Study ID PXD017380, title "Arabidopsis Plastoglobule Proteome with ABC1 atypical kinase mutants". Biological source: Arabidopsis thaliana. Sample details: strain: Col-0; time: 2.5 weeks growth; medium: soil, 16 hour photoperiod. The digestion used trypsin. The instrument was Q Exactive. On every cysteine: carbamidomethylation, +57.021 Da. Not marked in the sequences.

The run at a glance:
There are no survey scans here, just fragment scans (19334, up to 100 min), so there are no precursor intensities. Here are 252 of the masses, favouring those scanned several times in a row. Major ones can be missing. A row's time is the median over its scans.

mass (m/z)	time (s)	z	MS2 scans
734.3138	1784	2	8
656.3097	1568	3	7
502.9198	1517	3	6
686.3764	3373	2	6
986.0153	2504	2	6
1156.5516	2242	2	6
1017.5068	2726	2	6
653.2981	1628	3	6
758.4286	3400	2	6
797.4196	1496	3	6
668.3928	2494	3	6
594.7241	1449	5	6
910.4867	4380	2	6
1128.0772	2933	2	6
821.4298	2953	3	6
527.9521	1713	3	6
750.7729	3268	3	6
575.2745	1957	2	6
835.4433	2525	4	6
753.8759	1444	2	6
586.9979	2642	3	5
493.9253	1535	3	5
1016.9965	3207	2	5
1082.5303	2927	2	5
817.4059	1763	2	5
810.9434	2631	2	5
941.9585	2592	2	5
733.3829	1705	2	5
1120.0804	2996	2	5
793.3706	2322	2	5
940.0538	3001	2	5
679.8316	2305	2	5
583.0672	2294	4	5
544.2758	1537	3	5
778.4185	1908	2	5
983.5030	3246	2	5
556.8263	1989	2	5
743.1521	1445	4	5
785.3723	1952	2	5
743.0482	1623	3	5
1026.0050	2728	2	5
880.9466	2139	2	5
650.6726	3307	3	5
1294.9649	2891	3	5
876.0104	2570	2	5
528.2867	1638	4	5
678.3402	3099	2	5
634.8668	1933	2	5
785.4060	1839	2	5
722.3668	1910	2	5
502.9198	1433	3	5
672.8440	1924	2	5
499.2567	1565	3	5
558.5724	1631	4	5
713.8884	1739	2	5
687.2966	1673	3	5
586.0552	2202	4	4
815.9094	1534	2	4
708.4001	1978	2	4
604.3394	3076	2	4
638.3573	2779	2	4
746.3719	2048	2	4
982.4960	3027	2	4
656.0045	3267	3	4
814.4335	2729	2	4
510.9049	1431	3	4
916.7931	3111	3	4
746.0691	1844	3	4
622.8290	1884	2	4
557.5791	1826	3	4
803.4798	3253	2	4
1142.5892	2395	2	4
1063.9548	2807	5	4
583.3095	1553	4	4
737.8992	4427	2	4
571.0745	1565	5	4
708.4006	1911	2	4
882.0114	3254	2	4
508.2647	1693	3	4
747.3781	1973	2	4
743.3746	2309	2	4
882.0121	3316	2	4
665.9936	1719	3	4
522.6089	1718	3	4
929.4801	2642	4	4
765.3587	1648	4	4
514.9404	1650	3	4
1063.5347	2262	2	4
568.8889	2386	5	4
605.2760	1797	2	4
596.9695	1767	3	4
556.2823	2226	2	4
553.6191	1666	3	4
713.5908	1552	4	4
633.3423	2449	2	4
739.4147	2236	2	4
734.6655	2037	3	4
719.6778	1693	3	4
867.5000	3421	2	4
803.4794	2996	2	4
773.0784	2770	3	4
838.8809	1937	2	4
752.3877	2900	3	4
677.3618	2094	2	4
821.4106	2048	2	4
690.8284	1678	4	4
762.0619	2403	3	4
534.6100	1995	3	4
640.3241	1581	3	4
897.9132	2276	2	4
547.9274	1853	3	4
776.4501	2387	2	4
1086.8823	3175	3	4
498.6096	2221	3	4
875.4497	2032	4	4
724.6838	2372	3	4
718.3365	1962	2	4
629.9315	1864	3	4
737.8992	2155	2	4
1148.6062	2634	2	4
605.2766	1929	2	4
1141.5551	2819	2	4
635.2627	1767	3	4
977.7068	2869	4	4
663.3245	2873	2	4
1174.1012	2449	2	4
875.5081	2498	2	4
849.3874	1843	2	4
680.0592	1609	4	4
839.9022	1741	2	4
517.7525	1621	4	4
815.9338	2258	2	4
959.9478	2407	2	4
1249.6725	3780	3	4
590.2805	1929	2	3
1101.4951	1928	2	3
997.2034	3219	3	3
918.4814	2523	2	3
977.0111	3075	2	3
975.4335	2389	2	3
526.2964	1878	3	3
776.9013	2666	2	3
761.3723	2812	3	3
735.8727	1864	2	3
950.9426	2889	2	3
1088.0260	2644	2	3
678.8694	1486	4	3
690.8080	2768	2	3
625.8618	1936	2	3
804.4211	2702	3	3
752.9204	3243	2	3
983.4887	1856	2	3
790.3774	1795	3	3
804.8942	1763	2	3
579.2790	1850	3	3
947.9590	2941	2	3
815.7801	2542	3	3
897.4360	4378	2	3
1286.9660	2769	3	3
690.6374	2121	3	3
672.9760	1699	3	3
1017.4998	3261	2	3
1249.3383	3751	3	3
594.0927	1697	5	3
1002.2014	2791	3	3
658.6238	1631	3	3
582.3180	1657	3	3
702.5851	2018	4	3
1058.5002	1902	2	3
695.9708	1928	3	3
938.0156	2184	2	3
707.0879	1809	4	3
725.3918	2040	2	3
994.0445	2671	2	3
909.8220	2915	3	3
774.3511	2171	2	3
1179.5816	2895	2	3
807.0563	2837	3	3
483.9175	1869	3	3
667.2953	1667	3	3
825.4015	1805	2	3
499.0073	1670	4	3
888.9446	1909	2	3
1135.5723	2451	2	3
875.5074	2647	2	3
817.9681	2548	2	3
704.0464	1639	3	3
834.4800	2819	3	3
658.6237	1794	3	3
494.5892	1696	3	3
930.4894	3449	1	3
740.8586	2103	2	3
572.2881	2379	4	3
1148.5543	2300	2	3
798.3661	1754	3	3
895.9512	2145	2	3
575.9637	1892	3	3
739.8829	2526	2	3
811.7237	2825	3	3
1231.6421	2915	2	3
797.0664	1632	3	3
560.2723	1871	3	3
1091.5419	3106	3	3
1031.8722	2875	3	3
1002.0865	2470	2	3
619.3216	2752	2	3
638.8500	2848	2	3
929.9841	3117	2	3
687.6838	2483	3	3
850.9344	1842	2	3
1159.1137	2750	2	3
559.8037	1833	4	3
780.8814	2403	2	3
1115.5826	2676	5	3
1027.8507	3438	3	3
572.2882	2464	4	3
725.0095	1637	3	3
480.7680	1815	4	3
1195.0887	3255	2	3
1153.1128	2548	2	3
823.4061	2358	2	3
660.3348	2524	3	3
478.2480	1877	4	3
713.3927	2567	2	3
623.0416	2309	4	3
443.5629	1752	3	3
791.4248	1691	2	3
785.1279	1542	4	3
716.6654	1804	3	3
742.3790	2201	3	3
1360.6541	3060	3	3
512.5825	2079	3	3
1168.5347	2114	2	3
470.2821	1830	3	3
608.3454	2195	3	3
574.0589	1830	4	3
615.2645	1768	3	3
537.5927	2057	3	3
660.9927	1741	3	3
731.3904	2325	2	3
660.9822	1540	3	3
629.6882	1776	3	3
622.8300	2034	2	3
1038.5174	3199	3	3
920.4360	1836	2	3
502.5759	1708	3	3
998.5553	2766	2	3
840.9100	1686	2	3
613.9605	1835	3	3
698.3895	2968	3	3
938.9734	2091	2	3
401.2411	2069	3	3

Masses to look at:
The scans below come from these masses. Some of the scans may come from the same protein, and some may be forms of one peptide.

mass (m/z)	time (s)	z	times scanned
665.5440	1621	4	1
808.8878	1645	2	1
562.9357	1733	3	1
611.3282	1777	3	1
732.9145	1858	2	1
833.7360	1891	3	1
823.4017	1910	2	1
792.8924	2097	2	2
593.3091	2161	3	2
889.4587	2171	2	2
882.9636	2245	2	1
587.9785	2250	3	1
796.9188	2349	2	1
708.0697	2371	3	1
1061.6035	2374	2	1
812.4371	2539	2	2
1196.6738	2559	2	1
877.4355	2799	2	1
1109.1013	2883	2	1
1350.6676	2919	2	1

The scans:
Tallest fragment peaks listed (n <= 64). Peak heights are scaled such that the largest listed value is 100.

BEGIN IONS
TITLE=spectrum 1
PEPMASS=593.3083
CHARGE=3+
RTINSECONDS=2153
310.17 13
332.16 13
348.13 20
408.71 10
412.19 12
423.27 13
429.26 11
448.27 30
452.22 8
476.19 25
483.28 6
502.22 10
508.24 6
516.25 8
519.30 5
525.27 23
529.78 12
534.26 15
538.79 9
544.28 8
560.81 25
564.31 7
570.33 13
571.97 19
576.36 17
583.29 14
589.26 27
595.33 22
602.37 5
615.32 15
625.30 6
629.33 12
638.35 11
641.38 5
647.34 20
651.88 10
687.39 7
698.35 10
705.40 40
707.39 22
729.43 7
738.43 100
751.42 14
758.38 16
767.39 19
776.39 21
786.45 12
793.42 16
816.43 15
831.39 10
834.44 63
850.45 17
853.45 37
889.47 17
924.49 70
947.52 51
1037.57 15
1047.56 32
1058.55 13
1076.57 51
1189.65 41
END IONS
Candidate: M(ox)EAQILELEEKFPGK, very strong, 99%
Protein: Granule-bound starch synthase 1, chloroplastic/amyloplastic (GBSS1, Q9MAQ0)
Peak assignments: 834.44 [y7+] | 1076.57 [y9+] | 947.52 [y8+] | 1189.65 [y10+] | 705.40 [y6+] | 589.26 [b5+] | 476.19 [b4+] | 525.27 [b5-CH4SO+] | 595.33 [y10++] | 707.39 [y12-NH3++] | 767.39 [b7-CH4SO+] | 571.97 [parent-CH4SO+++] | 576.36 [y5+] | 534.26 [internal EEKF] | 816.43 [y7-H2O+] | 751.42 [y13++] | 1058.55 [y9-H2O+] | 529.78 [y9-H2O++] | 638.35 [b6-CH4SO+] | 831.39 [b7+] | 651.88 [y11++] | 408.71 [y7-H2O++] | 538.79 [y9++] | 687.39 [y6-H2O+]

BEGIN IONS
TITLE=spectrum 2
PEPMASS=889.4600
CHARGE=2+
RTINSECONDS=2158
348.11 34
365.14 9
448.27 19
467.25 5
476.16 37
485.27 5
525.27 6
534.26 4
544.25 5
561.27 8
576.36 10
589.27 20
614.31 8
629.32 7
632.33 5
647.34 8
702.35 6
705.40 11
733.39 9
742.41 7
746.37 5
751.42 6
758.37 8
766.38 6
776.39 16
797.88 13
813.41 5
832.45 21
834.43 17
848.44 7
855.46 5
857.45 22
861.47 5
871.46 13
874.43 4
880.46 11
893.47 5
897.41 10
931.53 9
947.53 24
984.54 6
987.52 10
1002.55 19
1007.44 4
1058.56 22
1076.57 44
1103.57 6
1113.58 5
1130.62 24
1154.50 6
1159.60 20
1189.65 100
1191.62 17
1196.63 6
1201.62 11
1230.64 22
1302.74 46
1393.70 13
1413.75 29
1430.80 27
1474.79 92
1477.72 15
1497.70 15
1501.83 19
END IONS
Same neutral mass as scan 1, at another charge and at about the same time. Shared peaks include scan 1's b5+, y5+, y6+, y7+, y8+, y9+, y10+ and y13++.
Candidate: M(ox)EAQILELEEKFPGK, very strong, 99%
Protein: Granule-bound starch synthase 1, chloroplastic/amyloplastic (GBSS1, Q9MAQ0)
Peak assignments: 1189.65 [y10+] | 1302.74 [y11+] | 1076.57 [y9+] | 1430.80 [y12+] | 947.53 [y8+] | 1058.56 [y9-H2O+] | 589.27 [b5+] | 1501.83 [y13+] | 834.43 [y7+] | 1477.72 [b12+] | 705.40 [y6+] | 880.46 [parent-H2O++] | 576.36 [y5+] | 742.41 [y13-H2O++] | 702.35 [b6+] | 525.27 [b5-CH4SO+] | 751.42 [y13++]

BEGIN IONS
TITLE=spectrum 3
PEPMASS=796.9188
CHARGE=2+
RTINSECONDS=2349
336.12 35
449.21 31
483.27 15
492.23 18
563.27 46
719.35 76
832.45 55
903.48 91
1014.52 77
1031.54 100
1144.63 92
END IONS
Candidate: TSM(ox)LLQALGVAESEK, very strong, 99%
Protein: Rubisco accumulation factor 1.2, chloroplastic (RAF1.2, Q9SR19)
Peak assignments: 1031.54 [y10+] | 1144.63 [y11+] | 903.48 [y9+] | 1014.52 [y10-NH3+] | 719.35 [y7+] | 832.45 [y8+] | 563.27 [y5+] | 336.12 [b3+] | 449.21 [b4+] | 492.23 [y4+]

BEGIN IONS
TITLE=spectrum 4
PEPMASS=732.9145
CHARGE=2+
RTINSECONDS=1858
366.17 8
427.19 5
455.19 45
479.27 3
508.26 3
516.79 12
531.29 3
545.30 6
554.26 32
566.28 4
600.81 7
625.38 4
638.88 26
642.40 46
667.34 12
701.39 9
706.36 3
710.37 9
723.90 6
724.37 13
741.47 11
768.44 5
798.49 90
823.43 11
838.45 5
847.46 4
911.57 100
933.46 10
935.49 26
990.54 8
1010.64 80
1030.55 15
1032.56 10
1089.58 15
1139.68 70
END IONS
Candidate: STHEVLGVPTVVAR, very strong, 99%
Protein: At1g50450/F11F12_20 (At1g50450, Q94BZ0)
Peak assignments: 911.57 [y9+] | 798.49 [y8+] | 1010.64 [y10+] | 1139.68 [y11+] | 642.40 [y6+] | 455.19 [b4+] | 554.26 [b5+] | 638.88 [y12++] | 724.37 [b7+] | 667.34 [b6+] | 741.47 [y7+] | 823.43 [b8+] | 706.36 [b7-H2O+] | 479.27 [internal HEVL]

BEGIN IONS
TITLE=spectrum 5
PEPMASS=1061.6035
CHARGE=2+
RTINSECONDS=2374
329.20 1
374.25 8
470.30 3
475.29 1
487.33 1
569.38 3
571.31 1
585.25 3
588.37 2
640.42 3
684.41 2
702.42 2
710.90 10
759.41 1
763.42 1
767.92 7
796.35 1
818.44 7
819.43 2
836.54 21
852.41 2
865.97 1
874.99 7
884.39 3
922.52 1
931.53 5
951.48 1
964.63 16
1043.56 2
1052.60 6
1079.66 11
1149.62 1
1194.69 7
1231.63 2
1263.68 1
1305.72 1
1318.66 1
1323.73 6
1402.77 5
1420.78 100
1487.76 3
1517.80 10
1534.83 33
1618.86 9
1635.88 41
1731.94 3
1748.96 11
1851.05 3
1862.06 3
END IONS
Candidate: LFLLTNPEDDKPVAVVVPR, very strong, 99%
Protein: Probable zinc metalloprotease EGY2, chloroplastic (EGY2, Q9FFK3)
Peak assignments: 1420.78 [y13+] | 1635.88 [y15+] | 1534.83 [y14+] | 836.54 [y8+] | 964.63 [y9+] | 1748.96 [y16+] | 1079.66 [y10+] | 710.90 [y13++] | 1517.80 [y14-NH3+] | 1618.86 [y15-NH3+] | 374.25 [b3+] | 1194.69 [y11+] | 874.99 [y16++] | 818.44 [y15++] | 767.92 [y14++] | 1323.73 [y12+] | 1052.60 [parent-H2O++] | 931.53 [y17++] | 1402.77 [y13-H2O+] | 1731.94 [y16-NH3+] | 1862.06 [y17+] | 1851.05 [b17+] | 585.25 [internal PEDDK] | 470.30 [y4+] | 640.42 [y6+] | 569.38 [y5+] | 702.42 [b6+] | 588.37 [b5+] | 684.41 [b6-H2O+] | 475.29 [internal FLLT] | 487.33 [b4+] | 922.52 [y17-H2O++] | 865.97 [y16-H2O++] | 759.41 [y14-NH3++] | 1305.72 [y12-H2O+]

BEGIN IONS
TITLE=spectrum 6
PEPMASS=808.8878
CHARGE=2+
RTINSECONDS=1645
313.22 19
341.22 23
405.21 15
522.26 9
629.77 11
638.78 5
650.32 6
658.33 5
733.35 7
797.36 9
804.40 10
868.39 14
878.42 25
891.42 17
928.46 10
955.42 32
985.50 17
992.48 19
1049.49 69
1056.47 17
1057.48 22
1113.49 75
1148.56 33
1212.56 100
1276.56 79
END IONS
Candidate: AVAVYGTSAM(ox)QEM(ox)VK, very strong, 99%
Protein: Granule-bound starch synthase 1, chloroplastic/amyloplastic (GBSS1, Q9MAQ0)
Peak assignments: 1212.56 [y11-CH4SO+] | 1276.56 [y11+] | 1113.49 [y10+] | 1049.49 [y10-CH4SO+] | 955.42 [y8+] | 341.22 [b4+] | 992.48 [y9-CH4SO+] | 313.22 [a4+] | 891.42 [y8-CH4SO+] | 1056.47 [y9+] | 868.39 [y7+] | 804.40 [y7-CH4SO+] | 797.36 [y6+] | 522.26 [y4+] | 733.35 [y6-CH4SO+] | 650.32 [y5+] | 638.78 [y11++]

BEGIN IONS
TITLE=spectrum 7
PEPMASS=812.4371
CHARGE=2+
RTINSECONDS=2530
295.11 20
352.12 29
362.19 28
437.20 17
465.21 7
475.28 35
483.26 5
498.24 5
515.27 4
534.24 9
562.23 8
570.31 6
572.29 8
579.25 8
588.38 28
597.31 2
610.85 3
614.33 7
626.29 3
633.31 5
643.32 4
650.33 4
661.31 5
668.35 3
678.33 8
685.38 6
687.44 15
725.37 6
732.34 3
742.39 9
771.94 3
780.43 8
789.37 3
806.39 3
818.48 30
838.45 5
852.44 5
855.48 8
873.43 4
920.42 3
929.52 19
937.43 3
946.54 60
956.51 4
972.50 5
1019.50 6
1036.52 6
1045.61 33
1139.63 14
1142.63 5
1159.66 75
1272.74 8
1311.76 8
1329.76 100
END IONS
Candidate: FM(ox)GLNVQMVILGTGK, very strong, 99%
Protein: Granule-bound starch synthase 1, chloroplastic/amyloplastic (GBSS1, Q9MAQ0)
Peak assignments: 1329.76 [y13+] | 1159.66 [y11+] | 946.54 [y9+] | 475.28 [y5+] | 1045.61 [y10+] | 818.48 [y8+] | 588.38 [y6+] | 295.11 [b2+] | 929.52 [y9-NH3+] | 687.44 [y7+] | 742.39 [b7-CH4SO+] | 1272.74 [y12+] | 780.43 [parent-CH4SO++] | 678.33 [b6+] | 562.23 [b5-NH3+] | 1311.76 [y13-H2O+] | 579.25 [b5+] | 465.21 [b4+] | 614.33 [b6-CH4SO+] | 661.31 [b6-NH3+] | 1142.63 [y11-NH3+] | 972.50 [b9-CH4SO+] | 873.43 [b8-CH4SO+] | 650.33 [a6+] | 937.43 [b8+] | 789.37 [b7-NH3+] | 806.39 [b7+] | 920.42 [b8-NH3+]

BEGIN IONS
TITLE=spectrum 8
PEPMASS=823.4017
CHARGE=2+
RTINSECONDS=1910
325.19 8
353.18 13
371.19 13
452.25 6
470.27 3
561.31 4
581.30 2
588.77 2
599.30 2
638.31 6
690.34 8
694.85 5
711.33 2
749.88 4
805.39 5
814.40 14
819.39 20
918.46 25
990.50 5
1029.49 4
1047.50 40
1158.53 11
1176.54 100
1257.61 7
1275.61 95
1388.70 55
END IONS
Candidate: EQIVEEVEEEEKR, very strong, 99%
Protein: Protein disulfide isomerase pTAC5, chloroplastic (PTAC5, A1A6M1)
Peak assignments: 1176.54 [y9+] | 1275.61 [y10+] | 1388.70 [y11+] | 1047.50 [y8+] | 918.46 [y7+] | 819.39 [y6+] | 814.40 [parent-H2O++] | 371.19 [b3+] | 1158.53 [y9-H2O+] | 690.34 [y5+] | 1257.61 [y10-H2O+] | 638.31 [y10++] | 452.25 [b4-H2O+] | 694.85 [y11++] | 1029.49 [y8-H2O+] | 561.31 [y4+] | 749.88 [y12-H2O++] | 470.27 [b4+] | 599.30 [b5+] | 588.77 [y9++] | 711.33 [b6-NH3+] | 581.30 [b5-H2O+]

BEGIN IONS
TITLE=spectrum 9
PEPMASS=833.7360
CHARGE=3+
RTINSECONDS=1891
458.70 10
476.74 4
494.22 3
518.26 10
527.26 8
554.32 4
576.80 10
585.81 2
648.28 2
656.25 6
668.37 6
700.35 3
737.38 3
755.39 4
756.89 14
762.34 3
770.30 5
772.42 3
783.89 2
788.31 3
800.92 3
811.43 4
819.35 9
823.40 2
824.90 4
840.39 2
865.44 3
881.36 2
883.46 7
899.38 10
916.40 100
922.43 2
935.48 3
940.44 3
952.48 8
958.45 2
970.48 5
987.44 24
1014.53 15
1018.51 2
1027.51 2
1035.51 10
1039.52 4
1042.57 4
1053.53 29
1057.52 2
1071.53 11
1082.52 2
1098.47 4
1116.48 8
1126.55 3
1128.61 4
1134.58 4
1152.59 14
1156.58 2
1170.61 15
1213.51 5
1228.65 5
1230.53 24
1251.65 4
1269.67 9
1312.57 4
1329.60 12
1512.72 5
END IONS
Candidate: IPTELNSQSTVVNEAPGNEEENK, very strong, 99%
Protein: Probable zinc metalloprotease EGY2, chloroplastic (EGY2, Q9FFK3)
Peak assignments: 916.40 [y8+] | 1053.53 [b10-H2O+] | 987.44 [y9+] | 1230.53 [y11+] | 1170.61 [b11+] | 1152.59 [b11-H2O+] | 1329.60 [y12+] | 1071.53 [b10+] | 899.38 [y8-NH3+] | 458.70 [y8++] | 819.35 [y7+] | 1269.67 [b12+] | 1116.48 [y10+] | 952.48 [b9-H2O+] | 883.46 [b8+] | 668.37 [b6+] | 656.25 [internal PGNEEE] | 970.48 [b9+] | 1213.51 [y11-NH3+] | 1312.57 [y12-NH3+] | 755.39 [b7+] | 554.32 [b5+] | 1098.47 [y10-H2O+] | 1251.65 [b12-H2O+] | 865.44 [b8-H2O+] | 737.38 [b7-H2O+] | 494.22 [y9++] | 648.28 [y5+]

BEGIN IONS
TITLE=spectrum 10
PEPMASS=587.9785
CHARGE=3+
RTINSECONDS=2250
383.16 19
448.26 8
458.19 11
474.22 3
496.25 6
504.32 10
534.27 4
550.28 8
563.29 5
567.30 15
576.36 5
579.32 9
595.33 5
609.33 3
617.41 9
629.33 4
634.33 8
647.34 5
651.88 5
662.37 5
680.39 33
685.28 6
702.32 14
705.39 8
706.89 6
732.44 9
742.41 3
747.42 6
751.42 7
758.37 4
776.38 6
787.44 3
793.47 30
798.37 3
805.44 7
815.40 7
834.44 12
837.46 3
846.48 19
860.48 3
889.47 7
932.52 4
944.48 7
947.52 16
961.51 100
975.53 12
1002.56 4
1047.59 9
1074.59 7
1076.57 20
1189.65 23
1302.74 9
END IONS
Against scan 1, this peptide measures about 15.99 Da lighter. Recurring here: that scan's y6+, y7+, y8+, y9+, y10+, y10++, y11++ and y13++. Moved by the same mass: that scan's b7+ to 815.40.
Candidate: MEAQILELEEKFPGK, very strong, 99%
Protein: Granule-bound starch synthase 1, chloroplastic/amyloplastic (GBSS1, Q9MAQ0)
Peak assignments: 1189.65 [y10+] | 1076.57 [y9+] | 947.52 [y8+] | 834.44 [y7+] | 1302.74 [y11+] | 705.39 [y6+] | 448.26 [y4+] | 815.40 [b7+] | 751.42 [y13++] | 706.89 [y12-H2O++] | 651.88 [y11++] | 595.33 [y10++] | 576.36 [y5+] | 742.41 [y13-H2O++] | 798.37 [b7-NH3+]

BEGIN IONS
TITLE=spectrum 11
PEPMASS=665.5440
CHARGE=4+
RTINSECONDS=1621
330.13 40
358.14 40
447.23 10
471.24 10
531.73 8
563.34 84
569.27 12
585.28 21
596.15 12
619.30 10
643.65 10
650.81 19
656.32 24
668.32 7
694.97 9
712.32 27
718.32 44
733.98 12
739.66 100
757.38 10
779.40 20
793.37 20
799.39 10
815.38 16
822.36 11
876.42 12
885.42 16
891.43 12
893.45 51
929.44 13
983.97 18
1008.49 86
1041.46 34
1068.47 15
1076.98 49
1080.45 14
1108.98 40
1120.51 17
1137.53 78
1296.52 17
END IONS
Candidate: AEEIADDM(ox)NKM(ox)ELEDNDTPYRK, strong, 90%
Protein: Protein TIC 56, chloroplastic (TIC56, Q7Y1W1)
Peak assignments: 739.66 [y18+++] | 1008.49 [y8+] | 563.34 [y4+] | 1137.53 [y9+] | 893.45 [y7+] | 1076.98 [y18-CH4SO++] | 330.13 [b3+] | 1108.98 [y18++] | 779.40 [y6+] | 1120.51 [y9-NH3+] | 569.27 [y9++] | 876.42 [y7-NH3+] | 447.23 [y7++]

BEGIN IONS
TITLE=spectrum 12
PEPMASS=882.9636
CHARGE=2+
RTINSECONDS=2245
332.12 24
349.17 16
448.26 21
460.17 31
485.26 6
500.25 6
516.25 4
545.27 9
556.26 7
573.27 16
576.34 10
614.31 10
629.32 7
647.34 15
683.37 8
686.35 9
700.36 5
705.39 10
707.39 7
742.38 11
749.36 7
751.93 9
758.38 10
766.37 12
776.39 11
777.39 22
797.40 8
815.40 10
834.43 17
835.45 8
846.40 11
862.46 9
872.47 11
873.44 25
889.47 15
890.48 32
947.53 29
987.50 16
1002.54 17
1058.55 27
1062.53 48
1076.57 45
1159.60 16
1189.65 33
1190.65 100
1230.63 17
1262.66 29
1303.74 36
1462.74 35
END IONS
Candidate: MEAQILELEEKFPGK isolated at M+3, very strong, 99%
Protein: Granule-bound starch synthase 1, chloroplastic/amyloplastic (GBSS1, Q9MAQ0)
Peak assignments: 1190.65 [y10+ M+1] | 1076.57 [y9+] | 1189.65 [y10+] | 947.53 [y8+] | 1058.55 [y9-H2O+] | 448.26 [y4+] | 834.43 [y7+] | 573.27 [b5+] | 872.47 [parent-H2O++] | 705.39 [y6+] | 815.40 [b7+] | 576.34 [y5+] | 686.35 [b6+] | 797.40 [b7-H2O+] | 707.39 [y12-NH3++] | 485.26 [internal LELE]

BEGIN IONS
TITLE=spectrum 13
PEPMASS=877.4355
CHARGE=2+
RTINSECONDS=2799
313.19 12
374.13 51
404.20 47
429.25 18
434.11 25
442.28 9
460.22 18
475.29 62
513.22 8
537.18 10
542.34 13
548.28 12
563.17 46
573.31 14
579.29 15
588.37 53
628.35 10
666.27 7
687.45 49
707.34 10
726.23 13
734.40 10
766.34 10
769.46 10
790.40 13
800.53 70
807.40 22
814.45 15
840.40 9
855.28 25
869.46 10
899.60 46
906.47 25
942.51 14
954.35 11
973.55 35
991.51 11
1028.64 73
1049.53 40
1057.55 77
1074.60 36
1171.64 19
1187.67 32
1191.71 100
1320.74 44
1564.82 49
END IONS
Candidate: (ac)-M(ox)DEEYEVIVLGTGLK, very strong, 99%
Protein: Guanosine nucleotide diphosphate dissociation inhibitor 1 (GDI1, Q96254) (or a close relative)
Peak assignments: 1191.71 [y11+] | 1028.64 [y10+] | 800.53 [y8+] | 475.29 [y5+] | 588.37 [y6+] | 1564.82 [y14+] | 687.45 [y7+] | 563.17 [b4+] | 899.60 [y9+] | 1320.74 [y12+] | 855.28 [b6+] | 726.23 [b5+] | 954.35 [b7+] | 537.18 [internal DEEY]

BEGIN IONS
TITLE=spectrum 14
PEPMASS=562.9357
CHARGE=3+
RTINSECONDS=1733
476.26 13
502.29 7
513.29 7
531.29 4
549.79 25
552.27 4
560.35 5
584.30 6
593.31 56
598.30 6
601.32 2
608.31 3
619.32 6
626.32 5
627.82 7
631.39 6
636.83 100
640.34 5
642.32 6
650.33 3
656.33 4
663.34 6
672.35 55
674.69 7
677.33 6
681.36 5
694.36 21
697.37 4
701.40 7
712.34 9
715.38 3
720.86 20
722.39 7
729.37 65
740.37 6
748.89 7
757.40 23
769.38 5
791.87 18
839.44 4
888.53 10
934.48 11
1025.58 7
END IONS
Candidate: DNNASSFTRPTSSFR, very strong, 99%
Protein: Rho-N domain-containing protein 1, chloroplastic (RHON1, Q94K75)
Peak assignments: 636.83 [y11++] | 729.37 [y13++] | 593.31 [y10++] | 672.35 [y12++] | 549.79 [y9++] | 694.36 [y6+] | 720.86 [y13-NH3++] | 476.26 [y8++] | 934.48 [y8-NH3+] | 627.82 [y11-H2O++] | 502.29 [internal FTRP] | 677.33 [y6-NH3+] | 663.34 [y12-H2O++] | 584.30 [y10-H2O++]

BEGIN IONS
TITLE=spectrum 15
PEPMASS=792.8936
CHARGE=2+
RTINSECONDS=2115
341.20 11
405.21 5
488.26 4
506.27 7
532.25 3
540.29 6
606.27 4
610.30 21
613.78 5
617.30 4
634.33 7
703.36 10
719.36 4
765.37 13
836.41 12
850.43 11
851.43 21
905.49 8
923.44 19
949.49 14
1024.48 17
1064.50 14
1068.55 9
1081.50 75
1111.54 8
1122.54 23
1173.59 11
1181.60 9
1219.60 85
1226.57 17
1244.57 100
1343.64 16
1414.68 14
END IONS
Against scan 6, the neutral mass is about 31.99 Da lighter. Shifted by that mass: that scan's y6+ to 765.37, y7+ to 836.41, y8+ to 923.44, y9+ to 1024.48, y10+ to 1081.50.
Candidate: AVAVYGTSAMQEMVK, very strong, 99%
Protein: Granule-bound starch synthase 1, chloroplastic/amyloplastic (GBSS1, Q9MAQ0)
Peak assignments: 1244.57 [y11+] | 1081.50 [y10+] | 923.44 [y8+] | 1024.48 [y9+] | 1226.57 [y11-H2O+] | 1343.64 [y12+] | 1414.68 [y13+] | 765.37 [y6+] | 836.41 [y7+] | 634.33 [y5+] | 506.27 [y4+] | 613.78 [y11-H2O++] | 617.30 [y5-NH3+] | 532.25 [y10-H2O++]

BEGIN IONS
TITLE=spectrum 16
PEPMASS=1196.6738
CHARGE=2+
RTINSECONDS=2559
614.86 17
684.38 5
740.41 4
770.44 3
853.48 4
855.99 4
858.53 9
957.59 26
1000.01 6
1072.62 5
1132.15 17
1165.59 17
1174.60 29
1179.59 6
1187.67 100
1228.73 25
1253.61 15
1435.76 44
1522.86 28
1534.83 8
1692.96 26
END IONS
Candidate: EALQAAVGLPVDRDVPVIGFIGR, strong, 90%
Protein: Granule-bound starch synthase 1, chloroplastic/amyloplastic (GBSS1, Q9MAQ0)
Peak assignments: 1187.67 [parent-H2O++] | 1435.76 [b14+] | 1522.86 [y14-NH3+] | 957.59 [y9+] | 1692.96 [y16-NH3+] | 1228.73 [y11+] | 614.86 [y11++] | 1132.15 [y22++] | 858.53 [y8+] | 1534.83 [b15+] | 1072.62 [y10+] | 853.48 [b9+] | 740.41 [b8+] | 770.44 [y14++]

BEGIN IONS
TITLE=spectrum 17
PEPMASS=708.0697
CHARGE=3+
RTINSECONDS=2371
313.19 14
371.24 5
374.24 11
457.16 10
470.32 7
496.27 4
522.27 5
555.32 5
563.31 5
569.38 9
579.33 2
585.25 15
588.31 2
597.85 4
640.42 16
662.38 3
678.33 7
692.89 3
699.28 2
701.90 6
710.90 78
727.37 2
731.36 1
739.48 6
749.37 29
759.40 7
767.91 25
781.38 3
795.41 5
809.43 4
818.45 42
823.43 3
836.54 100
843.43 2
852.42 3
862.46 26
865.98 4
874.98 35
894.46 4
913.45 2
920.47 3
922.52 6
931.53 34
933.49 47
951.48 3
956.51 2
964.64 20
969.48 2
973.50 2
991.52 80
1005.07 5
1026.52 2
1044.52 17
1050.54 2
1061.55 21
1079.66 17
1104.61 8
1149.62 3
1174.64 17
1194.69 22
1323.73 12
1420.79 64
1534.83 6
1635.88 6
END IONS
Same neutral mass as scan 5, in a different charge state and at about the same time. Shared peaks include scan 5's y13+, y13++, y14+, y14++, y15+, y15++, y16++ and y17++.
Candidate: LFLLTNPEDDKPVAVVVPR, very strong, 99%
Protein: Probable zinc metalloprotease EGY2, chloroplastic (EGY2, Q9FFK3)
Peak assignments: 836.54 [y8+] | 710.90 [y13++] | 1420.79 [y13+] | 818.45 [y15++] | 874.98 [y16++] | 931.53 [y17++] | 767.91 [y14++] | 1194.69 [y11+] | 964.64 [y9+] | 1079.66 [y10+] | 640.42 [y6+] | 585.25 [internal PEDDK] | 1323.73 [y12+] | 374.24 [b3+] | 457.16 [internal PEDD] | 569.38 [y5+] | 470.32 [y4+] | 759.40 [y14-NH3++] | 1534.83 [y14+] | 1635.88 [y15+] | 701.90 [y13-H2O++] | 739.48 [y7+] | 922.52 [y17-H2O++] | 1005.07 [y18++] | 371.24 [y3+] | 809.43 [y15-H2O++] | 597.85 [y11++] | 865.98 [y16-H2O++] | 662.38 [y12++] | 1026.52 [b9-NH3+]
Probable co-eluting peptide: IAQIPVSEAYLGR (2+), giving 313.19 [b3+] | 579.33 [y5+] | 795.41 [y7+] | 991.52 [y9+] | 1104.61 [y10+]

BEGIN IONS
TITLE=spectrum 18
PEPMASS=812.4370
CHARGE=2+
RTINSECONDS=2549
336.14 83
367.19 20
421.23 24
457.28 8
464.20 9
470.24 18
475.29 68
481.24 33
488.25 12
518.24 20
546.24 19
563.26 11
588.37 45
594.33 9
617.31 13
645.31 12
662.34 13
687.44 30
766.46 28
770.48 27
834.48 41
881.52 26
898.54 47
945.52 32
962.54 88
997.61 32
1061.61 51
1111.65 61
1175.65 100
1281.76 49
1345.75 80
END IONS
Same precursor as scan 7 and at about the same time. A modification may sit on another residue here, which would move the fragments between the two sites. The peaks in common include that scan's y5+, y6+ and y7+.
Candidate: FMGLNVQM(ox)VILGTGK, very strong, 99%
Protein: Granule-bound starch synthase 1, chloroplastic/amyloplastic (GBSS1, Q9MAQ0)
Peak assignments: 1175.65 [y11+] | 962.54 [y9+] | 336.14 [b3+] | 1345.75 [y13+] | 475.29 [y5+] | 1111.65 [y11-CH4SO+] | 1061.61 [y10+] | 1281.76 [y13-CH4SO+] | 898.54 [y9-CH4SO+] | 588.37 [y6+] | 834.48 [y8+] | 945.52 [y9-NH3+] | 997.61 [y10-CH4SO+] | 687.44 [y7+] | 770.48 [y8-CH4SO+] | 546.24 [b5-NH3+] | 662.34 [b6+] | 488.25 [internal QM(ox)VI] | 645.31 [b6-NH3+] | 563.26 [b5+] | 457.28 [y5-H2O+]

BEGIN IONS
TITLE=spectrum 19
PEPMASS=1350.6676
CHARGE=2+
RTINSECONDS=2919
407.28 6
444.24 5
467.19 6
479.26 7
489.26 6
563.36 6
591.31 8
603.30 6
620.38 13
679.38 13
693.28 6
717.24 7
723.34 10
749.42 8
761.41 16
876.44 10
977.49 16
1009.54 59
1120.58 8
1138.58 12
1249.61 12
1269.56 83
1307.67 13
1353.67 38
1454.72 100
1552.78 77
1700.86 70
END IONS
Candidate: GQVFGFDTFFVTSQEPYEGGVLFK isolated at M+1, strong, 90%
Protein: Probable zinc metalloprotease EGY2, chloroplastic (EGY2, Q9FFK3)
Peak assignments: 1454.72 [y13+] | 1700.86 [y15+] | 1009.54 [y9+] | 1353.67 [y12+] | 620.38 [y6+] | 1138.58 [y10+] | 1249.61 [y11-NH3+] | 749.42 [y7+] | 467.19 [internal FGFD] | 563.36 [y5+]

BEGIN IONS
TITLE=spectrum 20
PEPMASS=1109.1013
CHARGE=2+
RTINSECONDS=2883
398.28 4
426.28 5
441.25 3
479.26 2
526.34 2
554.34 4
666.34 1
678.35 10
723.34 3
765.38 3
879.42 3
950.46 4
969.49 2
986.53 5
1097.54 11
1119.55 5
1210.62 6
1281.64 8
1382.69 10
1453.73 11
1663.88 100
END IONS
Candidate: AGLALQPIATALFANSPFTEGK, very strong, 99%
Protein: Glutamate--cysteine ligase, chloroplastic (GSH1, P46309)
Peak assignments: 1663.88 [y16+] | 1097.54 [y10+] | 1453.73 [y14+] | 1382.69 [y13+] | 678.35 [y6+] | 1281.64 [y12+] | 1210.62 [y11+] | 426.28 [b5+] | 554.34 [b6+] | 950.46 [y9+] | 398.28 [a5+] | 879.42 [y8+] | 765.38 [y7+] | 526.34 [a6+]

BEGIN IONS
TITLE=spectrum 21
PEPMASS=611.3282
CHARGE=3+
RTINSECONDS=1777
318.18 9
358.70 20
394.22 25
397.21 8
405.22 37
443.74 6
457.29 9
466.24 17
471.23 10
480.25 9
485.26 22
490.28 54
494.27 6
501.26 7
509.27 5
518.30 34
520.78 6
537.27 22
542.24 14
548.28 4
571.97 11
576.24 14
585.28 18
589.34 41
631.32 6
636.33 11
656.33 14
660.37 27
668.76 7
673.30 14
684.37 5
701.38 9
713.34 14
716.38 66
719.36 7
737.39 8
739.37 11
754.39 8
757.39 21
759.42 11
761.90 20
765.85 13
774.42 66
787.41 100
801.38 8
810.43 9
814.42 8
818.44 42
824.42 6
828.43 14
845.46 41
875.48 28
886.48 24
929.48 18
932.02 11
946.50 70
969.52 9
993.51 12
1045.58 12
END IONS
Candidate: HIPAAPEAVTANAALSNGK, very strong, 99%
Protein: Pre-mRNA-processing factor 19 homolog 2 (PRP19B, O22785)
Peak assignments: 787.41 [b8+] | 946.50 [y10+] | 774.42 [y8+] | 716.38 [b7+] | 490.28 [b5+] | 845.46 [y9+] | 589.34 [y6+] | 405.22 [y4+] | 518.30 [y5+] | 660.37 [y7+] | 394.22 [b8++] | 886.48 [b9+] | 485.26 [b10-H2O++] | 537.27 [internal PAAPEA] | 757.39 [y8-NH3+] | 358.70 [b7++] | 929.48 [y10-NH3+] | 466.24 [internal PAAPE] | 828.43 [y9-NH3+] | 1045.58 [y11+] | 759.42 [a8+] | 969.52 [b10-H2O+] | 318.18 [y3+] | 397.21 [internal PEAV] | 501.26 [y5-NH3+] | 494.27 [b10++] | 443.74 [b9++] | 520.78 [b11-H2O++]

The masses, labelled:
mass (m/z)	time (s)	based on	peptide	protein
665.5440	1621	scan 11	AEEIADDM(ox)NKM(ox)ELEDNDTPYRK	TIC56
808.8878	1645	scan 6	AVAVYGTSAM(ox)QEM(ox)VK	GBSS1
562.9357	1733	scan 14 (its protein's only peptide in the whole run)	DNNASSFTRPTSSFR	RHON1 (rests on one peptide)
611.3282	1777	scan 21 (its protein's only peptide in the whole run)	HIPAAPEAVTANAALSNGK	PRP19B (rests on one peptide)
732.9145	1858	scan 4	STHEVLGVPTVVAR	At1g50450/F11F12_20 (Q94BZ0)
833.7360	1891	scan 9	IPTELNSQSTVVNEAPGNEEENK	EGY2
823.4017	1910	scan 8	EQIVEEVEEEEKR	PTAC5
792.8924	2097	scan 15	AVAVYGTSAMQEMVK	GBSS1
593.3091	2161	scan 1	M(ox)EAQILELEEKFPGK	GBSS1
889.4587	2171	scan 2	M(ox)EAQILELEEKFPGK	GBSS1
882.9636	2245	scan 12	MEAQILELEEKFPGK isolated at M+3	GBSS1
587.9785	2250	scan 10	MEAQILELEEKFPGK	GBSS1
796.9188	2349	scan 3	TSM(ox)LLQALGVAESEK	RAF1.2
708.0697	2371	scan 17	LFLLTNPEDDKPVAVVVPR	EGY2
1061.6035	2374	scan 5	LFLLTNPEDDKPVAVVVPR	EGY2
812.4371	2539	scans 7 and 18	FM(ox)GLNVQMVILGTGK	GBSS1
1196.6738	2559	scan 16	EALQAAVGLPVDRDVPVIGFIGR	GBSS1
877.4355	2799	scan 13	(ac)-M(ox)DEEYEVIVLGTGLK	GDI1 (or a close relative)
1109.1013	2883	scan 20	AGLALQPIATALFANSPFTEGK	GSH1
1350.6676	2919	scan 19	GQVFGFDTFFVTSQEPYEGGVLFK isolated at M+1	EGY2

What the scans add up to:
- Scans 1, 2, 6, 7, 10, 12, 15, 16 and 18: 4 peptides of Granule-bound starch synthase 1, chloroplastic/amyloplastic (GBSS1, Q9MAQ0). These scans cover residues 387-409, 426-440, 443-457 and 548-562 of its 610 residues.
- Scans 5, 9, 17 and 19: 3 peptides of Probable zinc metalloprotease EGY2, chloroplastic (EGY2, Q9FFK3). These scans cover residues 95-117, 189-212 and 240-258 of its 556 residues.